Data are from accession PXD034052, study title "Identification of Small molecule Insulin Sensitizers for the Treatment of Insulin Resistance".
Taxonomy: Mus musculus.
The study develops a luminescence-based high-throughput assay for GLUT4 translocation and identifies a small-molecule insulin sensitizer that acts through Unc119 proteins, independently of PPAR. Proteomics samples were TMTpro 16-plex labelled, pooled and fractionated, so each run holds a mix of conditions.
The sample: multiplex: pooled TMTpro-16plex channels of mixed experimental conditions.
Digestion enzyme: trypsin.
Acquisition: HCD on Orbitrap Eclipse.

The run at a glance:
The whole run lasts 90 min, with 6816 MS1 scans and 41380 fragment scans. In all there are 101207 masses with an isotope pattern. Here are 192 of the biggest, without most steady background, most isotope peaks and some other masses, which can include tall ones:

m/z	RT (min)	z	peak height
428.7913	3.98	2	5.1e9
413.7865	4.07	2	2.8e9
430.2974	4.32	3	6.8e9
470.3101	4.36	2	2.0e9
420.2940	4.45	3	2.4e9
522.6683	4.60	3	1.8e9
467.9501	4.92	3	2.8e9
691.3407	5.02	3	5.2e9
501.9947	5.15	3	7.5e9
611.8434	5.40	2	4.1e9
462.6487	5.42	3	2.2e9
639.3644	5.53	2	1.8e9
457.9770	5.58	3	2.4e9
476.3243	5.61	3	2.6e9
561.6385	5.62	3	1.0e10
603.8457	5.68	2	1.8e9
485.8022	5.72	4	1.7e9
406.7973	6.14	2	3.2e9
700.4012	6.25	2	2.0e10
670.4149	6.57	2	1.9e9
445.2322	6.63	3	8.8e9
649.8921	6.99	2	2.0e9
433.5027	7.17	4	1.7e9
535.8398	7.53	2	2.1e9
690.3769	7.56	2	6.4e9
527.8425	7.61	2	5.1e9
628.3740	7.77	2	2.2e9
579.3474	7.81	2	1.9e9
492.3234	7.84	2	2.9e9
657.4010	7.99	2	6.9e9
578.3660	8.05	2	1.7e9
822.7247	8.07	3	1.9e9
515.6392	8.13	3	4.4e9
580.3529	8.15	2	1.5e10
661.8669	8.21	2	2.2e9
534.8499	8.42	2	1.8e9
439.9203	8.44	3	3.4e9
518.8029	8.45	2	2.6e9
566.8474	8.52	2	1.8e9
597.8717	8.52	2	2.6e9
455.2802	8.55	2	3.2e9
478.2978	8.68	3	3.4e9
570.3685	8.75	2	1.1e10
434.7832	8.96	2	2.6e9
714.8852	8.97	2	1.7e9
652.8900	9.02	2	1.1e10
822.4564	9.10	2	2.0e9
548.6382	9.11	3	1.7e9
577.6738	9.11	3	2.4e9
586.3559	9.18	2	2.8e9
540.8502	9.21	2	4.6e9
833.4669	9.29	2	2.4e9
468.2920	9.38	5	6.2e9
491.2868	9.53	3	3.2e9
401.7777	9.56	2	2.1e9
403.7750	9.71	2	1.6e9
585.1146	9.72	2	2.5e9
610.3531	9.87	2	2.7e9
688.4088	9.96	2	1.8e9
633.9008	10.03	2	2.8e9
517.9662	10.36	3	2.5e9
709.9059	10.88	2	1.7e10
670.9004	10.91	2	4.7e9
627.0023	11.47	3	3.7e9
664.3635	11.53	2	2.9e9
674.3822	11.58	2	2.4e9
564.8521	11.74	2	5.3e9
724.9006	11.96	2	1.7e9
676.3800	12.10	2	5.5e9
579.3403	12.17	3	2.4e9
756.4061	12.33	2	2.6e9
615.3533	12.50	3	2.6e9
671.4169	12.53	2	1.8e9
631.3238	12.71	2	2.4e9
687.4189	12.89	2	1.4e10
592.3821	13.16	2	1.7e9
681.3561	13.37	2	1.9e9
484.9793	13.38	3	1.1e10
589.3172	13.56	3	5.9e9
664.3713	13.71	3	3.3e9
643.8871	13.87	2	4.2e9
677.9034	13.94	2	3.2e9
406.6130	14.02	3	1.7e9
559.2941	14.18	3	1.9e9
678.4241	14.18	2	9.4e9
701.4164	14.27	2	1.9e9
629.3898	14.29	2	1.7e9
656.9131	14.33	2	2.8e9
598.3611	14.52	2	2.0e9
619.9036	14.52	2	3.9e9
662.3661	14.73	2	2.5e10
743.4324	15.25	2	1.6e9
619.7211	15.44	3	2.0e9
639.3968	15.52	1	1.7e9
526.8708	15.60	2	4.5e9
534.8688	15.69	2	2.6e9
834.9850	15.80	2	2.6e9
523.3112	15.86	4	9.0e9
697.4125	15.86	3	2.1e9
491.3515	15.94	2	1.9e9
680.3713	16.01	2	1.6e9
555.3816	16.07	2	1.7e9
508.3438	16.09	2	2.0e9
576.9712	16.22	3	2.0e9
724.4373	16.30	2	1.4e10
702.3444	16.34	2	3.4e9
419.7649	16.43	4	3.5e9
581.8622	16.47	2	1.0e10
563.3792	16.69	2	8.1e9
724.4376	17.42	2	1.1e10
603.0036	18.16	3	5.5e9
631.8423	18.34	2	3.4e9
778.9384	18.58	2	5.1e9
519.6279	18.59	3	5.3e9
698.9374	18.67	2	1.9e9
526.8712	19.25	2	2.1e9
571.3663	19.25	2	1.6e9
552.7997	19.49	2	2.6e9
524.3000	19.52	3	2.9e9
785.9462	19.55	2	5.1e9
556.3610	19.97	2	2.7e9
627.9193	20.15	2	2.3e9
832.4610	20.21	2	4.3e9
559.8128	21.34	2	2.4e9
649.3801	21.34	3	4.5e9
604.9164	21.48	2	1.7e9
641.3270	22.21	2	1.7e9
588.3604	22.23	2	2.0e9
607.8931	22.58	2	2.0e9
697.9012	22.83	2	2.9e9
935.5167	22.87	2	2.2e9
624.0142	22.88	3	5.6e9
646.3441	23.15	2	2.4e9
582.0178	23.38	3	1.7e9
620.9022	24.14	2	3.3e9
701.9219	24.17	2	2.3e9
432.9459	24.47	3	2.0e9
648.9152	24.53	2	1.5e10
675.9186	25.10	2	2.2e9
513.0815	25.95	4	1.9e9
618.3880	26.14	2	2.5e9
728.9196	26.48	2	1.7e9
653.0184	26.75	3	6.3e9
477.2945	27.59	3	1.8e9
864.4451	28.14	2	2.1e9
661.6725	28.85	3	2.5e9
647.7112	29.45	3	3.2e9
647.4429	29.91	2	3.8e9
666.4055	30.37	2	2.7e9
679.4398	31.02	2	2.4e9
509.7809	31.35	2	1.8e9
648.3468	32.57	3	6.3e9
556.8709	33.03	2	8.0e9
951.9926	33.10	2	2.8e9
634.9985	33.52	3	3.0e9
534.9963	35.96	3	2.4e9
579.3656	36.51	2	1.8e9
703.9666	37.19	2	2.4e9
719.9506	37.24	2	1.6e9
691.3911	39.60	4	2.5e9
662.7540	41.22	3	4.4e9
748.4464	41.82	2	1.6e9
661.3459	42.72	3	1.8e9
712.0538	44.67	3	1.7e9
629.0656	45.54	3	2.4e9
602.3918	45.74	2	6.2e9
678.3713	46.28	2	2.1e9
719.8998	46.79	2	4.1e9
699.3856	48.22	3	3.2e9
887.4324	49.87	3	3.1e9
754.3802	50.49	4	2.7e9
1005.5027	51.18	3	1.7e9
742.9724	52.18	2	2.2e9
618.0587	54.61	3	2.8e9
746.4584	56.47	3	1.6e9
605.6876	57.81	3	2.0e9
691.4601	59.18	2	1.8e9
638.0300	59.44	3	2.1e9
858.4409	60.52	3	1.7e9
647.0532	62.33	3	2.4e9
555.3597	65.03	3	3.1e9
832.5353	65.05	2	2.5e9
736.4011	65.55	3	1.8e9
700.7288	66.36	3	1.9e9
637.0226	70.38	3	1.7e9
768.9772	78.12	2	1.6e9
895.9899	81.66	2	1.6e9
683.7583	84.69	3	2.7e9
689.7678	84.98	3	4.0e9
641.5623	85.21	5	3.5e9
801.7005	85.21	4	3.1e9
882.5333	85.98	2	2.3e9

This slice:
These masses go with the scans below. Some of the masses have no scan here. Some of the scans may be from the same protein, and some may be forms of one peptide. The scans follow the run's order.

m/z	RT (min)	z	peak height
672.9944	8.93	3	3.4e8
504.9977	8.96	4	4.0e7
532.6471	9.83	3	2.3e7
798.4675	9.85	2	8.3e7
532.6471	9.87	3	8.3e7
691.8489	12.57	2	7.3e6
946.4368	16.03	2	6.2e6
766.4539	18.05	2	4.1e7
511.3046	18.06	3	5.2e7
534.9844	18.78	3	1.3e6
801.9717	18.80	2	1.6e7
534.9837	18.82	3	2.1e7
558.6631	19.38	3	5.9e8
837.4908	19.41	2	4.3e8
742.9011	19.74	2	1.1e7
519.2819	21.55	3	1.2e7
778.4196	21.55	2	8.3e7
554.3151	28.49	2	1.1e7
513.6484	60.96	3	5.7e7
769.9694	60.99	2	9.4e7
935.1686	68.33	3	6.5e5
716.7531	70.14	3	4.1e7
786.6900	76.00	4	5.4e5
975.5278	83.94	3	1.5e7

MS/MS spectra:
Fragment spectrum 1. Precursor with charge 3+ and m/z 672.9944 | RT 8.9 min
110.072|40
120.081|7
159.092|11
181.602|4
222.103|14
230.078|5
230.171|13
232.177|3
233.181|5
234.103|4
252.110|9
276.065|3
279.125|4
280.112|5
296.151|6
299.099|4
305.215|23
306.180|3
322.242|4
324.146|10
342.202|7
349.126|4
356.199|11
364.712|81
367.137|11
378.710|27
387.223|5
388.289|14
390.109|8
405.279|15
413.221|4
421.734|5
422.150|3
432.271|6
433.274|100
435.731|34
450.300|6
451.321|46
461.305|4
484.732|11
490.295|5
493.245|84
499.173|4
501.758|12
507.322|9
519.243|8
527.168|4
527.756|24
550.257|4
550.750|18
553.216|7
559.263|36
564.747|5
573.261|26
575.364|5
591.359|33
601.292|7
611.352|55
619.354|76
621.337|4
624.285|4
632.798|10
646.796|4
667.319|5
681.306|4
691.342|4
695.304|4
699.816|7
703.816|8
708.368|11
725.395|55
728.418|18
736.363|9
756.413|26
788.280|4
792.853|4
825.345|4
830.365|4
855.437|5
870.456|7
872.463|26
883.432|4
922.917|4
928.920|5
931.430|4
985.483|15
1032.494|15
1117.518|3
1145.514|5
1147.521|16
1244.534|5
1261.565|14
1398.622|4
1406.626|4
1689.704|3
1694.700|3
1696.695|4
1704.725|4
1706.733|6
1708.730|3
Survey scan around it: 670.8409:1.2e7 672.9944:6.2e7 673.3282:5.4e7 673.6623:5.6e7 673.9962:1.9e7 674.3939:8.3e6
Marked peaks:
451.321,y1 +K[TMTpro]
611.352,y2 +C[Carbamidomethyl]
306.180,y2^2
725.395,y3 +N
872.463,y4 +F
1032.494,y5 +C[Carbamidomethyl]
1147.521,y6 +D
1261.565,y7 +N
1398.622,y8 +H
699.816,y8^2
792.853,y9^2 +W
433.274,b1 +[TMTpro]-Q
619.354,b2 +W
756.413,b3 +H
378.710,b3^2
870.456,b4 +N
435.731,b4^2
985.483,b5 +D
493.245,b5^2
1145.514,b6 +C[Carbamidomethyl]
573.261,b6^2
646.796,b7^2 +F
1406.626,b8 +N
703.816,b8^2
708.368,y3-NH3
855.437,y4-NH3
1244.534,y7-NH3
484.732,b5-NH3^2
564.747,b6-NH3^2
695.304,b8-NH3^2
405.279,a1
591.359,a2
728.418,a3
1117.518,a6
667.319,parent-NH3^3
230.078,internal-ND
252.110,internal-HN
276.065,internal-DC[Carbamidomethyl]
296.151,internal-WH-CO
324.146,internal-WH
367.137,internal-HND
390.109,internal-NDC[Carbamidomethyl]
422.150,internal-C[Carbamidomethyl]FN
527.168,internal-HNDC[Carbamidomethyl]
553.216,internal-WHND
110.072,immonium H
120.081,immonium F
159.092,immonium W
305.215,whole tag
Sequence: [TMTpro]-QWHNDC[Carbamidomethyl]FNC[Carbamidomethyl]K[TMTpro] (99%)

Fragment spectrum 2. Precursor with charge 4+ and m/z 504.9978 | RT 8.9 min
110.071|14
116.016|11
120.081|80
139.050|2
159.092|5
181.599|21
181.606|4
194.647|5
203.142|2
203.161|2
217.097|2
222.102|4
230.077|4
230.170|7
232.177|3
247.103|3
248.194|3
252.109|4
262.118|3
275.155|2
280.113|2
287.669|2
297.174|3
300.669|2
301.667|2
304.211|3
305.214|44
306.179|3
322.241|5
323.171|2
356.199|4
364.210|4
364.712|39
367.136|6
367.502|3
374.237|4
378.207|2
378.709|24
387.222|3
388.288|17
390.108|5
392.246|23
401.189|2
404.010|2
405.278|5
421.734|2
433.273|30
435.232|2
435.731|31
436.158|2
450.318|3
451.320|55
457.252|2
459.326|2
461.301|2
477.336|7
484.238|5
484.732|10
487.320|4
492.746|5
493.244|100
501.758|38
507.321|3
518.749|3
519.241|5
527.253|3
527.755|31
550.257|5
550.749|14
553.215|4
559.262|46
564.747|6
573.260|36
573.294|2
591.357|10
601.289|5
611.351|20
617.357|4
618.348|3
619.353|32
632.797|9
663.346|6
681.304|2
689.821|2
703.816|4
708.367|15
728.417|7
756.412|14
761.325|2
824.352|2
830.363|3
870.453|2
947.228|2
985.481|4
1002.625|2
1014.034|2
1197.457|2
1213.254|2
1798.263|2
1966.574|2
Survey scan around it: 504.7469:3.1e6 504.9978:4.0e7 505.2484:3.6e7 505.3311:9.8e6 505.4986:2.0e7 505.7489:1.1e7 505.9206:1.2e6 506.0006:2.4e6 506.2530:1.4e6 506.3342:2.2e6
The same neutral mass as scan 1, in a different charge state and at about the same time. The peaks in common include that scan's b4^2, b5, b5^2, b6^2, b8^2, y1, y2 and y2^2.
Marked peaks:
451.320,y1 +K[TMTpro]
611.351,y2 +C[Carbamidomethyl]
306.179,y2^2
433.273,b1 +[TMTpro]-Q
619.353,b2 +W
756.412,b3 +H
378.709,b3^2
870.453,b4 +N
435.731,b4^2
985.481,b5 +D
493.244,b5^2
573.260,b6^2 +C[Carbamidomethyl]
703.816,b8^2 +FN
708.367,y3-NH3
484.238,b5-H2O^2
484.732,b5-NH3^2
564.747,b6-NH3^2
405.278,a1
591.357,a2
728.417,a3
230.077,internal-ND
252.109,internal-HN
262.118,internal-FN
367.136,internal-HND
390.108,internal-NDC[Carbamidomethyl]
553.215,internal-WHND
110.071,immonium H
120.081,immonium F
159.092,immonium W
305.214,whole tag
Sequence: [TMTpro]-QWHNDC[Carbamidomethyl]FNC[Carbamidomethyl]K[TMTpro] (99%)

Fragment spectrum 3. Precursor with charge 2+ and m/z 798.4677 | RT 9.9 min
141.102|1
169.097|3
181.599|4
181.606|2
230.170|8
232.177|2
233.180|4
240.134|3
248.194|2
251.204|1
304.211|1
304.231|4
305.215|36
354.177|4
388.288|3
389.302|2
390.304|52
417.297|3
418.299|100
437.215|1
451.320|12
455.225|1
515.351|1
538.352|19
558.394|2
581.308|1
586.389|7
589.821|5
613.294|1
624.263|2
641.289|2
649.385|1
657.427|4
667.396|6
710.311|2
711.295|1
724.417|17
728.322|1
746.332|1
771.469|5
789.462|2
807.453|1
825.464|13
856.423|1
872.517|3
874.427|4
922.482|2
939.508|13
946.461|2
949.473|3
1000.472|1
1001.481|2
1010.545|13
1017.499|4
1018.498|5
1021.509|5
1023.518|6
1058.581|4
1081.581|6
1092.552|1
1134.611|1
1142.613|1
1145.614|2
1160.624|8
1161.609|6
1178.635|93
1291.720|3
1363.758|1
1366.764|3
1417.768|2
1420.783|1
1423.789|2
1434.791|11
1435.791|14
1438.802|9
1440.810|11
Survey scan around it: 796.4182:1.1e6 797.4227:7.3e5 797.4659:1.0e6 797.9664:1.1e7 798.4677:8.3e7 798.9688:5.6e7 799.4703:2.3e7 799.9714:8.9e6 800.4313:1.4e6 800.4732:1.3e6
Marked peaks:
451.320,y1 +K[TMTpro]
538.352,y2 +S
667.396,y3 +E
724.417,y4 +G
825.464,y5 +T
939.508,y6 +N
1010.545,y7 +A
1081.581,y8 +A
1178.635,y9 +P
589.821,y9^2
418.299,b1 +[TMTpro]-I
515.351,b2 +P
586.389,b3 +A
657.427,b4 +A
771.469,b5 +N
872.517,b6 +T
1058.581,b8 +GE
1145.614,b9 +S
649.385,y3-H2O
807.453,y5-H2O
922.482,y6-NH3
1160.624,y9-H2O
1161.609,y9-NH3
581.308,y9-NH3^2
390.304,a1
558.394,a3
789.462,parent-H2O^2
141.102,internal-PA-CO
169.097,internal-PA
240.134,internal-PAA
354.177,internal-PAAN
455.225,internal-PAANT
305.215,whole tag
Sequence: [TMTpro]-IPAANTGESK[TMTpro] (99%)

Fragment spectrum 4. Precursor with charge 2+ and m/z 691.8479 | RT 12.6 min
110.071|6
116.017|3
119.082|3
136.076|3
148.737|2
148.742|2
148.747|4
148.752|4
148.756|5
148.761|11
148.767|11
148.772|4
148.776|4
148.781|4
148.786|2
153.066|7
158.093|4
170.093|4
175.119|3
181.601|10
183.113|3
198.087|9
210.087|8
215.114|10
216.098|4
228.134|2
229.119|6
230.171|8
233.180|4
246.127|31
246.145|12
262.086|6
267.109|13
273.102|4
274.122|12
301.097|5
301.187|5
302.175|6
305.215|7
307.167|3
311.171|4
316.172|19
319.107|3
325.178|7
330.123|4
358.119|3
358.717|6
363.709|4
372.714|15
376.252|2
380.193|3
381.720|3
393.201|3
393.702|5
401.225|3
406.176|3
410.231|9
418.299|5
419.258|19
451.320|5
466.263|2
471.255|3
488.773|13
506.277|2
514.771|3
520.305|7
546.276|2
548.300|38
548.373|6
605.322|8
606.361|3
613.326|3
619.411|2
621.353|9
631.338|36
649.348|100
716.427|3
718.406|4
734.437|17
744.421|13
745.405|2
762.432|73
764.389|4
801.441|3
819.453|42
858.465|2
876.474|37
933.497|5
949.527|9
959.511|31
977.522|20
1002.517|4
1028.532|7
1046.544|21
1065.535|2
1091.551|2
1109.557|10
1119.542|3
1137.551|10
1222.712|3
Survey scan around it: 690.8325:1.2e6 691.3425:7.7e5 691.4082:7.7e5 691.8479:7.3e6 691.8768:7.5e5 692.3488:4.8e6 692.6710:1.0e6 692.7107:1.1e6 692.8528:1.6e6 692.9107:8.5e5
Marked peaks:
246.145,y2 +LN
406.176,y3 +C[Carbamidomethyl]
419.258,b1 +[TMTpro]-N
548.300,b2 +E
649.348,b3 +T
762.432,b4 +L
819.453,b5 +G
876.474,b6 +G
977.522,b7 +T
1137.551,b8 +C[Carbamidomethyl]
228.134,y2-H2O
229.119,y2-NH3
631.338,b3-H2O
744.421,b4-H2O
745.405,b4-NH3
801.441,b5-H2O
858.465,b6-H2O
959.511,b7-H2O
1119.542,b8-H2O
520.305,a2
621.353,a3
734.437,a4
949.527,a7
1109.557,a8
198.087,internal-GGT-H2O
216.098,internal-GGT
246.127,internal-C[Carbamidomethyl]L-CO
262.086,internal-TC[Carbamidomethyl]
274.122,internal-C[Carbamidomethyl]L
301.097,internal-GTC[Carbamidomethyl]-H2O
319.107,internal-GTC[Carbamidomethyl]
305.215,whole tag
Sequence: [TMTpro]-NETLGGTC[Carbamidomethyl]LN (99%)

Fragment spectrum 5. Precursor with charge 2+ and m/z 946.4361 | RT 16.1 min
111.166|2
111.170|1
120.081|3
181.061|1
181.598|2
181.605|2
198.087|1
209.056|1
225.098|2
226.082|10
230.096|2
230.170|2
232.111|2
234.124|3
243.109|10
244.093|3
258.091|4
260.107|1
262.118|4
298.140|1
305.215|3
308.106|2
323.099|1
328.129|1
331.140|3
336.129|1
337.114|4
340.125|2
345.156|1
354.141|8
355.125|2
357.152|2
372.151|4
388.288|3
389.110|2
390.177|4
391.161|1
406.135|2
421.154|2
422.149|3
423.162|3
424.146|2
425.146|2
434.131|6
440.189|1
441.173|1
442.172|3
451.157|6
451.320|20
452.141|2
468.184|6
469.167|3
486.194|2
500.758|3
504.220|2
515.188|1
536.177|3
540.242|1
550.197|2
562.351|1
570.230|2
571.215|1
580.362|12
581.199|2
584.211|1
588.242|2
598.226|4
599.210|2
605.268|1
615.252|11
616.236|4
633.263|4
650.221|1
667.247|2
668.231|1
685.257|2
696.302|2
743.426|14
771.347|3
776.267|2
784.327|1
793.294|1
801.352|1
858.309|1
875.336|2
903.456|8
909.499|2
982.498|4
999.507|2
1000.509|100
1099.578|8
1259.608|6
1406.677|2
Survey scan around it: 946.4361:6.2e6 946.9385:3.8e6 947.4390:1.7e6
Marked peaks:
451.320,y1 +K[TMTpro]
580.362,y2 +E
743.426,y3 +Y
903.456,y4 +C[Carbamidomethyl]
1000.509,y5 +P
1099.578,y6 +V
1259.608,y7 +C[Carbamidomethyl]
1406.677,y8 +F
244.093,b2 +EN
372.151,b3 +Q
486.194,b4 +N
633.263,b5 +F
793.294,b6 +C[Carbamidomethyl]
562.351,y2-H2O
982.498,y5-H2O
226.082,b2-H2O
354.141,b3-H2O
355.125,b3-NH3
468.184,b4-H2O
469.167,b4-NH3
615.252,b5-H2O
616.236,b5-NH3
776.267,b6-NH3
875.336,b7-NH3
605.268,a5
230.096,internal-PC[Carbamidomethyl]-CO
232.111,internal-C[Carbamidomethyl]V-CO
234.124,internal-NF-CO
243.109,internal-NQ
258.091,internal-PC[Carbamidomethyl]
260.107,internal-C[Carbamidomethyl]V
262.118,internal-NF
308.106,internal-FC[Carbamidomethyl]
357.152,internal-NQN
390.177,internal-QNF
421.154,internal-PC[Carbamidomethyl]Y
422.149,internal-NFC[Carbamidomethyl]
504.220,internal-NQNF
550.197,internal-PC[Carbamidomethyl]YE
120.081,immonium F
305.215,whole tag
Sequence: ENQNFC[Carbamidomethyl]VPC[Carbamidomethyl]YEK[TMTpro] (99%)

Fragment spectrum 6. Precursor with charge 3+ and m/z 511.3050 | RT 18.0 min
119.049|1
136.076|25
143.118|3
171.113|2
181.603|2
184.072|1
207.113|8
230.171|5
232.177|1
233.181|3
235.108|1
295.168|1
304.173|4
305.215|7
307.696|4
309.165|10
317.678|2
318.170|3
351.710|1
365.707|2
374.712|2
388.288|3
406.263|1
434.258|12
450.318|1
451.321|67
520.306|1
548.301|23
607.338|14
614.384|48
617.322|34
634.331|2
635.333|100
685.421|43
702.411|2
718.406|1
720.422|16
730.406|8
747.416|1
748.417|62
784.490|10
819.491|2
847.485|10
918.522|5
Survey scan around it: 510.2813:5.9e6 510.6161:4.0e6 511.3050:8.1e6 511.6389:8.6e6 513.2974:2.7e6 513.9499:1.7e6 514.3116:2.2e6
Marked peaks:
451.321,y1 +K[TMTpro]
614.384,y2 +Y
307.696,y2^2
685.421,y3 +A
784.490,y4 +V
434.258,b1 +[TMTpro]-E
548.301,b2 +N
635.333,b3 +S
748.417,b4 +L
847.485,b5 +V
918.522,b6 +A
617.322,b3-H2O
730.406,b4-H2O
406.263,a1
520.306,a2
607.338,a3
720.422,a4
819.491,a5
143.118,internal-VA-CO
171.113,internal-VA
207.113,internal-AY-CO
235.108,internal-AY
136.076,immonium Y
305.215,whole tag
Sequence: [TMTpro]-ENSLVAYK[TMTpro] (99%)

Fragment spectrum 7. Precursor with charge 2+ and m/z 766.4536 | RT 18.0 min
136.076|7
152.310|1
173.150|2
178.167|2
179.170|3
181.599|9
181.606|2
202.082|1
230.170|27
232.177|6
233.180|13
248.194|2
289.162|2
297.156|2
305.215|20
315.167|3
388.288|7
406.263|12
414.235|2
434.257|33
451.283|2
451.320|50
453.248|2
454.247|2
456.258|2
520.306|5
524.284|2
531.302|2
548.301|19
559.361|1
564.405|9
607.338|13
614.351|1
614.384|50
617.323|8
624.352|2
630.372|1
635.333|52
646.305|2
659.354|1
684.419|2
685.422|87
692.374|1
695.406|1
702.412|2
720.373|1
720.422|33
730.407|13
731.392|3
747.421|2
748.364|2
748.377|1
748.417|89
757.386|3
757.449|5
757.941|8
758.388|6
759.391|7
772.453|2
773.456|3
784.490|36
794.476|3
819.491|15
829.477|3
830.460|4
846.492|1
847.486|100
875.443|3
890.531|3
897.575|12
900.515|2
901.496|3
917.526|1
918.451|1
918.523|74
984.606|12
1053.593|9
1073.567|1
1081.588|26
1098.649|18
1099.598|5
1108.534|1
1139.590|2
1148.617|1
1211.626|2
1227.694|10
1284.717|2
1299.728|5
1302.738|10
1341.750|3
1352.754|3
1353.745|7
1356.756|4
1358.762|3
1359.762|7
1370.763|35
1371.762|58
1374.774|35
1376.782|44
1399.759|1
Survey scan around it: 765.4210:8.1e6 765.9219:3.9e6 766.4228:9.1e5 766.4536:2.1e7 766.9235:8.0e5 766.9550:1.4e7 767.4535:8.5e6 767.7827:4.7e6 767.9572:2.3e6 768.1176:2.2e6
The same neutral mass as scan 6, in a different charge state and at about the same time. Shared peaks include scan 6's b3, b4, b5, b6, y1, y2, y3 and y4.
Marked peaks:
451.320,y1 +K[TMTpro]
614.384,y2 +Y
685.422,y3 +A
784.490,y4 +V
897.575,y5 +L
984.606,y6 +S
1098.649,y7 +N
434.257,b1 +[TMTpro]-E
548.301,b2 +N
635.333,b3 +S
748.417,b4 +L
847.486,b5 +V
918.523,b6 +A
1081.588,b7 +Y
617.323,b3-H2O
730.407,b4-H2O
731.392,b4-NH3
829.477,b5-H2O
830.460,b5-NH3
900.515,b6-H2O
901.496,b6-NH3
406.263,a1
520.306,a2
607.338,a3
720.422,a4
819.491,a5
890.531,a6
1053.593,a7
757.449,parent-H2O^2
757.941,parent-NH3^2
202.082,internal-NS
297.156,internal-NSL-H2O
315.167,internal-NSL
414.235,internal-NSLV
136.076,immonium Y
305.215,whole tag
Sequence: [TMTpro]-ENSLVAYK[TMTpro] (99%)

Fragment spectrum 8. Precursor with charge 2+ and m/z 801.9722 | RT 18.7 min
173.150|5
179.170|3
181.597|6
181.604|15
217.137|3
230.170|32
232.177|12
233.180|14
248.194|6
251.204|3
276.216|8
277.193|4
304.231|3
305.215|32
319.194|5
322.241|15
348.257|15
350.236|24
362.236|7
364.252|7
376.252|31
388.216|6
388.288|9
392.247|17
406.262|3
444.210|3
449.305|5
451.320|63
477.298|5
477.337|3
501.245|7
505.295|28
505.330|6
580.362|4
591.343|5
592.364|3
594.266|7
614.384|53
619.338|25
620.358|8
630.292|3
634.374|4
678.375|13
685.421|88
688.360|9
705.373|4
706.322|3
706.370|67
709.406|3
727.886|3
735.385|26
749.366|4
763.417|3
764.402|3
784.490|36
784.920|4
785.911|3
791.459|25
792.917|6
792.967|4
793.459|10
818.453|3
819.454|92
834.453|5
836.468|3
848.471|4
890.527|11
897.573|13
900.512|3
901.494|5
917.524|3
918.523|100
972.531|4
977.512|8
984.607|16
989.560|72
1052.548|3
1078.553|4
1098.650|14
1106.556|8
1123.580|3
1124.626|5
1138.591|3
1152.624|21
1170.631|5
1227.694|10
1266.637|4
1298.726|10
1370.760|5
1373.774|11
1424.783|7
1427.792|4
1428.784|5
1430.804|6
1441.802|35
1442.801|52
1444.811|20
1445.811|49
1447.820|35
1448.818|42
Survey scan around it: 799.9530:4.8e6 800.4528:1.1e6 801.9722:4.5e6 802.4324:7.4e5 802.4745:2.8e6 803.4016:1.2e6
Against scan 6, this peptide measures about 71.04 Da heavier. Shared peaks include that scan's y1, y2, y3 and y4. Moved by the same mass: scan 6's b1 to 505.295 (b2 here), b2 to 619.338 (b3 here), b3 to 706.370 (b4 here), b4 to 819.454 (b5 here), b5 to 918.523 (b6 here).
Marked peaks:
451.320,y1 +K[TMTpro]
614.384,y2 +Y
685.421,y3 +A
784.490,y4 +V
897.573,y5 +L
984.607,y6 +S
1098.650,y7 +N
1227.694,y8 +E
376.252,b1 +[TMTpro]-A
505.295,b2 +E
619.338,b3 +N
706.370,b4 +S
819.454,b5 +L
918.523,b6 +V
989.560,b7 +A
1152.624,b8 +Y
688.360,b4-H2O
900.512,b6-H2O
901.494,b6-NH3
972.531,b7-NH3
348.257,a1
477.298,a2
591.343,a3
678.375,a4
791.459,a5
890.527,a6
1124.626,a8
792.967,parent-H2O^2
793.459,parent-NH3^2
444.210,internal-ENSL
305.215,whole tag
Sequence: [TMTpro]-AENSLVAYK[TMTpro] (99%)

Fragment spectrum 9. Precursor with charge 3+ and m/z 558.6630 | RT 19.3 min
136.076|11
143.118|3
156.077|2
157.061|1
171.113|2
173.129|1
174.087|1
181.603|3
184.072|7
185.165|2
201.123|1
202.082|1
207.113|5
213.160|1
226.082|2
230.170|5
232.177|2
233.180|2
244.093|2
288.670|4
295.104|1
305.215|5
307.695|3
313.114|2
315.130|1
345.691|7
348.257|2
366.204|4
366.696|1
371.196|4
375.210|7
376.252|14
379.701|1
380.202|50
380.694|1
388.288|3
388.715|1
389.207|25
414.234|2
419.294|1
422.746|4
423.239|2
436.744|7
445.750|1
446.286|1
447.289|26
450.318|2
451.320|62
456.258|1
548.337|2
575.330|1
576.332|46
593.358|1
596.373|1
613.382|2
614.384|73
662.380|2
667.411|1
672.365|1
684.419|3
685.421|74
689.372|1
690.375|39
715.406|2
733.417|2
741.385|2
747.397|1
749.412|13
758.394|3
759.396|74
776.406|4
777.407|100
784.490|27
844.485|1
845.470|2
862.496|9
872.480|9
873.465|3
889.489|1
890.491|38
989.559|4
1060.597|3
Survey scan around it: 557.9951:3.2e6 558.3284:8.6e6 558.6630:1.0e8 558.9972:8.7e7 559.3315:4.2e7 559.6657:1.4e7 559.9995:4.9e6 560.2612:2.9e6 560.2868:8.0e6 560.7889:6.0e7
Compared with scan 8, this peptide measures about 71.04 Da heavier. The peaks in common include scan 8's b1, y1, y2, y3 and y4. Moved by the same mass: scan 8's b2 to 576.332 (b3 here), b3 to 690.375 (b4 here), b4 to 777.407 (b5 here), b5 to 890.491 (b6 here), b6 to 989.559 (b7 here).
Marked peaks:
451.320,y1 +K[TMTpro]
614.384,y2 +Y
307.695,y2^2
685.421,y3 +A
784.490,y4 +V
376.252,b1 +[TMTpro]-A
447.289,b2 +A
576.332,b3 +E
690.375,b4 +N
777.407,b5 +S
890.491,b6 +L
989.559,b7 +V
1060.597,b8 +A
596.373,y2-H2O
667.411,y3-H2O
672.365,b4-H2O
759.396,b5-H2O
872.480,b6-H2O
873.465,b6-NH3
348.257,a1
419.294,a2
548.337,a3
662.380,a4
749.412,a5
862.496,a6
143.118,internal-VA-CO
171.113,internal-VA
173.129,internal-SL-CO
174.087,internal-NS-CO
184.072,internal-NS-H2O
185.165,internal-LV-CO
201.123,internal-SL
202.082,internal-NS
213.160,internal-LV
226.082,internal-EN-H2O
244.093,internal-EN
315.130,internal-AEN
414.234,internal-NSLV
136.076,immonium Y
305.215,whole tag
Sequence: [TMTpro]-AAENSLVAYK[TMTpro] (99%)

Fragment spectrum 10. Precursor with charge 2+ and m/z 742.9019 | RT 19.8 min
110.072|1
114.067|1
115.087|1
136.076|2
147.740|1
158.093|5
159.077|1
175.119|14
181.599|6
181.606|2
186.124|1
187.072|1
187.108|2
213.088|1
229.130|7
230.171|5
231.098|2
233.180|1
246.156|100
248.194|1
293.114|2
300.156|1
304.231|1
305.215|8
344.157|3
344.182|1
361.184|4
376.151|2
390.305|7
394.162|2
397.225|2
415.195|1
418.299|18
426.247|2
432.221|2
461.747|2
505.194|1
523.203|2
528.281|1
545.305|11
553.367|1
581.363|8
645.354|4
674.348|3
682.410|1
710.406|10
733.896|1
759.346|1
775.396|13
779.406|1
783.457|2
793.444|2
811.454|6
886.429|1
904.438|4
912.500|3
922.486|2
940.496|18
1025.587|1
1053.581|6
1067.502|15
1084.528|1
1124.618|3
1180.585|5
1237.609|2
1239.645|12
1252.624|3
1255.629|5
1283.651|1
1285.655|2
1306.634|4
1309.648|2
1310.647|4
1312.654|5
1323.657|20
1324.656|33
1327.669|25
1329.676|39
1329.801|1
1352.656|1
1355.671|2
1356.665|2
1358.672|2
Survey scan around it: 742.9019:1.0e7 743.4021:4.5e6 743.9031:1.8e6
Marked peaks:
175.119,y1 +R
246.156,y2 +A
361.184,y3 +D
432.221,y4 +A
545.305,y5 +L
674.348,y6 +E
775.396,y7 +T
904.438,y8 +E
1067.502,y9 +Y
418.299,b1 +[TMTpro]-L
581.363,b2 +Y
710.406,b3 +E
811.454,b4 +T
940.496,b5 +E
1053.581,b6 +L
1124.618,b7 +A
1239.645,b8 +D
158.093,y1-NH3
229.130,y2-NH3
344.157,y3-NH3
415.195,y4-NH3
528.281,y5-NH3
886.429,y8-H2O
793.444,b4-H2O
922.486,b5-H2O
390.305,a1
553.367,a2
682.410,a3
783.457,a4
912.500,a5
1025.587,a6
733.896,parent-H2O^2
159.077,internal-AD-CO
187.072,internal-AD
213.088,internal-ET-H2O
231.098,internal-ET
293.114,internal-YE
300.156,internal-LAD
344.182,internal-TEL
376.151,internal-YET-H2O
394.162,internal-YET
523.203,internal-YETE
136.076,immonium Y
305.215,whole tag
Sequence: [TMTpro]-LYETELADAR (99%)

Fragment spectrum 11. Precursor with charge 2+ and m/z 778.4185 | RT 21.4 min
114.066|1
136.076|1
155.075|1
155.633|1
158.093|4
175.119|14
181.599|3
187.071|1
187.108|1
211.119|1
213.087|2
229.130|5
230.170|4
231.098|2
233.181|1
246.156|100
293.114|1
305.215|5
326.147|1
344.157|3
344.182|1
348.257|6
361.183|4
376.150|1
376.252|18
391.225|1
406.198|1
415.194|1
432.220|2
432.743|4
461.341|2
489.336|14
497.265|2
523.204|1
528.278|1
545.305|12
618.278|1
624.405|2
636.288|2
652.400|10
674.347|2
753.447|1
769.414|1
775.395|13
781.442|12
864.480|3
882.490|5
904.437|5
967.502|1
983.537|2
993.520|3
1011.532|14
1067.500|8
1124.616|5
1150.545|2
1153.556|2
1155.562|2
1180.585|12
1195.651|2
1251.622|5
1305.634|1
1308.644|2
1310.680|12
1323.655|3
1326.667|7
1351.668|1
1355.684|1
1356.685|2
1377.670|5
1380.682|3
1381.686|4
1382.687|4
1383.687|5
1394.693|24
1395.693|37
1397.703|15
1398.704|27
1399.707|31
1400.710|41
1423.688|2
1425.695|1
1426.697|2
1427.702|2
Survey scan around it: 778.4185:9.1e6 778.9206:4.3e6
Relative to scan 10, the neutral mass is about 71.03 Da heavier. The peaks in common include that scan's y2, y3, y4, y5, y6, y7, y8 and y9. Moved by the same mass: that scan's b1 to 489.336 (b2 here), b2 to 652.400 (b3 here), b3 to 781.442 (b4 here), b4 to 882.490 (b5 here), b5 to 1011.532 (b6 here).
Marked peaks:
175.119,y1 +R
246.156,y2 +A
361.183,y3 +D
432.220,y4 +A
545.305,y5 +L
674.347,y6 +E
775.395,y7 +T
904.437,y8 +E
1067.500,y9 +Y
1180.585,y10 +L
376.252,b1 +[TMTpro]-A
489.336,b2 +L
652.400,b3 +Y
781.442,b4 +E
882.490,b5 +T
1011.532,b6 +E
1124.616,b7 +L
1195.651,b8 +A
1310.680,b9 +D
158.093,y1-NH3
229.130,y2-NH3
344.157,y3-NH3
415.194,y4-NH3
528.278,y5-NH3
864.480,b5-H2O
993.520,b6-H2O
348.257,a1
461.341,a2
624.405,a3
753.447,a4
983.537,a6
769.414,parent-H2O^2
187.071,internal-AD
213.087,internal-ET-H2O
231.098,internal-ET
293.114,internal-YE
344.182,internal-TEL
406.198,internal-LYE
523.204,internal-YETE
136.076,immonium Y
305.215,whole tag
Sequence: [TMTpro]-ALYETELADAR (99%)

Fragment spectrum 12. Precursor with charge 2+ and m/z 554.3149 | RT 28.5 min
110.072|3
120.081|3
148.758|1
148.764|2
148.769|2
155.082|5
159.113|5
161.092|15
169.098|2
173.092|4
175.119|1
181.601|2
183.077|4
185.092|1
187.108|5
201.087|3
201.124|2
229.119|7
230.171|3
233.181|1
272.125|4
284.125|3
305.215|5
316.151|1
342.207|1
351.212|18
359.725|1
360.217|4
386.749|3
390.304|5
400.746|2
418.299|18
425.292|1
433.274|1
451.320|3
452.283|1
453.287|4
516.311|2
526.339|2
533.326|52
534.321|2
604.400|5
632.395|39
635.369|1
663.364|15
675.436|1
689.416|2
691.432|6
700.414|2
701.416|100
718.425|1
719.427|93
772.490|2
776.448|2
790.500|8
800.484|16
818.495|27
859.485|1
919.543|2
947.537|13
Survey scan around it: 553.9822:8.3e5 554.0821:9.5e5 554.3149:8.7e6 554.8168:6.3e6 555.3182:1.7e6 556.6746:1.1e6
Marked peaks:
161.092,y2 +AA
418.299,b1 +[TMTpro]-I
533.326,b2 +D
632.395,b3 +V
719.427,b4 +S
818.495,b5 +V
947.537,b6 +E
272.125,y3-H2O
701.416,b4-H2O
800.484,b5-H2O
390.304,a1
604.400,a3
691.432,a4
790.500,a5
919.543,a6
159.113,internal-VS-CO
169.098,internal-VS-H2O
173.092,internal-EA-CO
183.077,internal-EA-H2O
187.108,internal-VS
201.087,internal-EA
201.124,internal-VE-CO
229.119,internal-VE
316.151,internal-SVE
305.215,whole tag
Sequence: [TMTpro]-IDVSVEAA (99%)

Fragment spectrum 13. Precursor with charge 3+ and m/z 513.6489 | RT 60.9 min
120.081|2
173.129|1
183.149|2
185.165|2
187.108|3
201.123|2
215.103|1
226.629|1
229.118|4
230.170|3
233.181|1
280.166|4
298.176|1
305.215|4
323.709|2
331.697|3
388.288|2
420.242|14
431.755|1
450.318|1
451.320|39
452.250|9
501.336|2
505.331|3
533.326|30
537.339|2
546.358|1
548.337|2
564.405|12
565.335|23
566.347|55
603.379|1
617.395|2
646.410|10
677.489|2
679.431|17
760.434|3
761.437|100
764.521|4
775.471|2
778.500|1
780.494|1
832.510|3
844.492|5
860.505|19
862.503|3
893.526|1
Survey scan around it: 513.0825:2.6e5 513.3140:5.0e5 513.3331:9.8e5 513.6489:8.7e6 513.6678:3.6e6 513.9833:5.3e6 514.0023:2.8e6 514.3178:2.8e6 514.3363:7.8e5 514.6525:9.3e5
Marked peaks:
451.320,y1 +K[TMTpro]
566.347,y2 +D
679.431,y3 +L
778.500,y4 +V
893.526,y5 +D
420.242,b1 +[TMTpro]-D
533.326,b2 +I
646.410,b3 +L
761.437,b4 +D
860.505,b5 +V
548.337,y2-H2O
505.331,a2
832.510,a5
187.108,internal-DV-CO
201.123,internal-LD-CO
215.103,internal-DV
229.118,internal-LD
305.215,whole tag
Sequence: [TMTpro]-DILDVLDK[TMTpro] (99%)

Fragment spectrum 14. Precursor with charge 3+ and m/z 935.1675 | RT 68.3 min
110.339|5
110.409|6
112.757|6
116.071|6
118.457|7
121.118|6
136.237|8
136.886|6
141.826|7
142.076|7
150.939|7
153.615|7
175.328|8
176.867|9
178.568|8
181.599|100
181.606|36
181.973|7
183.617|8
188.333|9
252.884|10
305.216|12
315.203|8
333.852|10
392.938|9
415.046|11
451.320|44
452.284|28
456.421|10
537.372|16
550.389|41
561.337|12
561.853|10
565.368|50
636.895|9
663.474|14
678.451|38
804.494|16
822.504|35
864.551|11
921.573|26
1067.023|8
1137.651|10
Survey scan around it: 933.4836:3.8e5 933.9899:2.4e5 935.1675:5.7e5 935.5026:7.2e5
Marked peaks:
451.320,y1 +K[TMTpro]
550.389,y2 +V
663.474,y3 +L
864.551,y5 +SN
452.284,b1 +[TMTpro]-F
565.368,b2 +I
678.451,b3 +I
822.504,b5 +GS
921.573,b6 +V
1137.651,b8 +SE
804.494,b5-H2O
537.372,a2
305.216,whole tag
Sequence: [TMTpro]-FIIGSVSEDNSEDEISNLVK[TMTpro] (99%)

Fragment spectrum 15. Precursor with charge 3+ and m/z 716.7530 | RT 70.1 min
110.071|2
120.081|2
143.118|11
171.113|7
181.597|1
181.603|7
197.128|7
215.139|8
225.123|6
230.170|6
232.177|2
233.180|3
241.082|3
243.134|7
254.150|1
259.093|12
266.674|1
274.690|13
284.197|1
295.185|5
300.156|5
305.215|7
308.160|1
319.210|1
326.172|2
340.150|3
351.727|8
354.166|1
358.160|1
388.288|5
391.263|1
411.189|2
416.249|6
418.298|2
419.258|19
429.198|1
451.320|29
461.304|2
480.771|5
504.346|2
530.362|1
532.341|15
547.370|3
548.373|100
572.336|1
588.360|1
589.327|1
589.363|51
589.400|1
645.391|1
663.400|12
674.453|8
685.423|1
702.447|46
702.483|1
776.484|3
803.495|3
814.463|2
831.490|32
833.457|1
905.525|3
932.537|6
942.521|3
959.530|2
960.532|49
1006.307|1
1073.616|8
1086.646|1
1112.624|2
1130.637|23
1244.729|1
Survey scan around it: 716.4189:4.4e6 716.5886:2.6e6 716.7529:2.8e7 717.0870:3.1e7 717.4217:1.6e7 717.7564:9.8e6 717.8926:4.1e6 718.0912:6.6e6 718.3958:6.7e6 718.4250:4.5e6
Marked peaks:
451.320,y1 +K[TMTpro]
548.373,y2 +P
274.690,y2^2
663.400,y3 +D
776.484,y4 +L
905.525,y5 +E
419.258,b1 +[TMTpro]-N
532.341,b2 +L
589.363,b3 +G
702.447,b4 +L
831.490,b5 +E
960.532,b6 +E
1073.616,b7 +L
1130.637,b8 +G
530.362,y2-H2O
645.391,y3-H2O
572.336,b3-NH3
685.423,b4-NH3
814.463,b5-NH3
942.521,b6-H2O
1112.624,b8-H2O
391.263,a1
504.346,a2
674.453,a4
803.495,a5
932.537,a6
143.118,internal-LG-CO
171.113,internal-LG
215.139,internal-LE-CO
225.123,internal-LE-H2O
241.082,internal-EE-H2O
243.134,internal-LE
259.093,internal-EE
284.197,internal-LGL
300.156,internal-GLE
326.172,internal-LDP
340.150,internal-ELD-H2O
358.160,internal-ELD
429.198,internal-GLEE
305.215,whole tag
Sequence: [TMTpro]-NLGLEELGIELDPK[TMTpro] (99%)

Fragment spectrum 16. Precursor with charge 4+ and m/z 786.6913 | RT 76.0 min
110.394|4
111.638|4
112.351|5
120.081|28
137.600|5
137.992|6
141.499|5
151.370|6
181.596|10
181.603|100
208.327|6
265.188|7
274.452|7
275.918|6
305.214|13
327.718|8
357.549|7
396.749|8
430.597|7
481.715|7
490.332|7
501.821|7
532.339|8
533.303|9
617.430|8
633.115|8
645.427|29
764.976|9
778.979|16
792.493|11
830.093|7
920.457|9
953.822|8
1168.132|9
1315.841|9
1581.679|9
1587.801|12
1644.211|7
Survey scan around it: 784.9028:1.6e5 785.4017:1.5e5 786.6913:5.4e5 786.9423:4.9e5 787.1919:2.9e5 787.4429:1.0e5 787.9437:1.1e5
Marked peaks:
533.303,y5
920.457,y8 +QQM
1587.801,y14
532.339,b2 +[TMTpro]-LN
645.427,b3 +L
792.493,b4 +F
778.979,b8^2
1168.132,y18-NH3^2
617.430,a3
120.081,immonium F
305.214,whole tag
Sequence: [TMTpro]-LNLFFQGK[TMTpro]PPLMTQQQMSALSR (90%)

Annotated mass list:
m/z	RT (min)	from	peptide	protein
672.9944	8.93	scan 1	[TMTpro]-QWHNDC[Carbamidomethyl]FNC[Carbamidomethyl]K[TMTpro]	Fhl2
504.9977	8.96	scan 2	[TMTpro]-QWHNDC[Carbamidomethyl]FNC[Carbamidomethyl]K[TMTpro]	Fhl2
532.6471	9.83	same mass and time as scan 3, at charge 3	[TMTpro]-IPAANTGESK[TMTpro]	Ywhae
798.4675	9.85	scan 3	[TMTpro]-IPAANTGESK[TMTpro]	Ywhae
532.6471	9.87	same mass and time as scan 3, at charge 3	[TMTpro]-IPAANTGESK[TMTpro]	Ywhae
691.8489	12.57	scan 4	[TMTpro]-NETLGGTC[Carbamidomethyl]LN	Dld
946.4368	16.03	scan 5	ENQNFC[Carbamidomethyl]VPC[Carbamidomethyl]YEK[TMTpro]	Fhl2
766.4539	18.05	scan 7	[TMTpro]-ENSLVAYK[TMTpro]	Ywhae
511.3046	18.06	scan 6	[TMTpro]-ENSLVAYK[TMTpro]	Ywhae
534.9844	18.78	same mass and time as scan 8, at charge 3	[TMTpro]-AENSLVAYK[TMTpro]	Ywhae
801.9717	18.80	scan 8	[TMTpro]-AENSLVAYK[TMTpro]	Ywhae
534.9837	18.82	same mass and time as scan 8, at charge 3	[TMTpro]-AENSLVAYK[TMTpro]	Ywhae
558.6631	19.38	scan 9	[TMTpro]-AAENSLVAYK[TMTpro]	Ywhae
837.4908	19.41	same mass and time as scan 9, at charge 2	[TMTpro]-AAENSLVAYK[TMTpro]	Ywhae
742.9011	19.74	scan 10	[TMTpro]-LYETELADAR	Lmnb1
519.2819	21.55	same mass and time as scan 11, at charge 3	[TMTpro]-ALYETELADAR	Lmnb1
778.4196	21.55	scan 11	[TMTpro]-ALYETELADAR	Lmnb1
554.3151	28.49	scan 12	[TMTpro]-IDVSVEAA	Dld
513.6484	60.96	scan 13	[TMTpro]-DILDVLDK[TMTpro]	Ywhae
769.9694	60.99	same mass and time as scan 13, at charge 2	[TMTpro]-DILDVLDK[TMTpro]	Ywhae
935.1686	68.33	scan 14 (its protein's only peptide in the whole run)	[TMTpro]-FIIGSVSEDNSEDEISNLVK[TMTpro]	Acaca (rests on one peptide)
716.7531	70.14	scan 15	[TMTpro]-NLGLEELGIELDPK[TMTpro]	Dld
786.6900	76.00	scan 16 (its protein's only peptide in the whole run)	[TMTpro]-LNLFFQGK[TMTpro]PPLMTQQQMSALSR	Cit (rests on one peptide)
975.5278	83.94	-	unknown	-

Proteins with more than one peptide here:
- Scans 1, 2 and 5: 2 peptides of Four and a half LIM domains protein 2 (Fhl2, O70433). These scans cover residues 145-156 and 243-252 of its 279 residues.
- Scans 3, 6, 7, 8, 9 and 13: 5 peptides of 14-3-3 protein epsilon (Ywhae, P62259). These scans cover residues 99-106, 109-118 and 144-153 of its 255 residues.
- Scans 4, 12 and 15: 3 peptides of Dihydrolipoyl dehydrogenase, mitochondrial (Dld, O08749). These scans cover residues 73-82, 289-296 and 321-334 of its 509 residues.
- Scans 10 and 11: 2 peptides of Lamin-B1 (Lmnb1, P14733). These scans cover residues 81-91 of its 588 residues.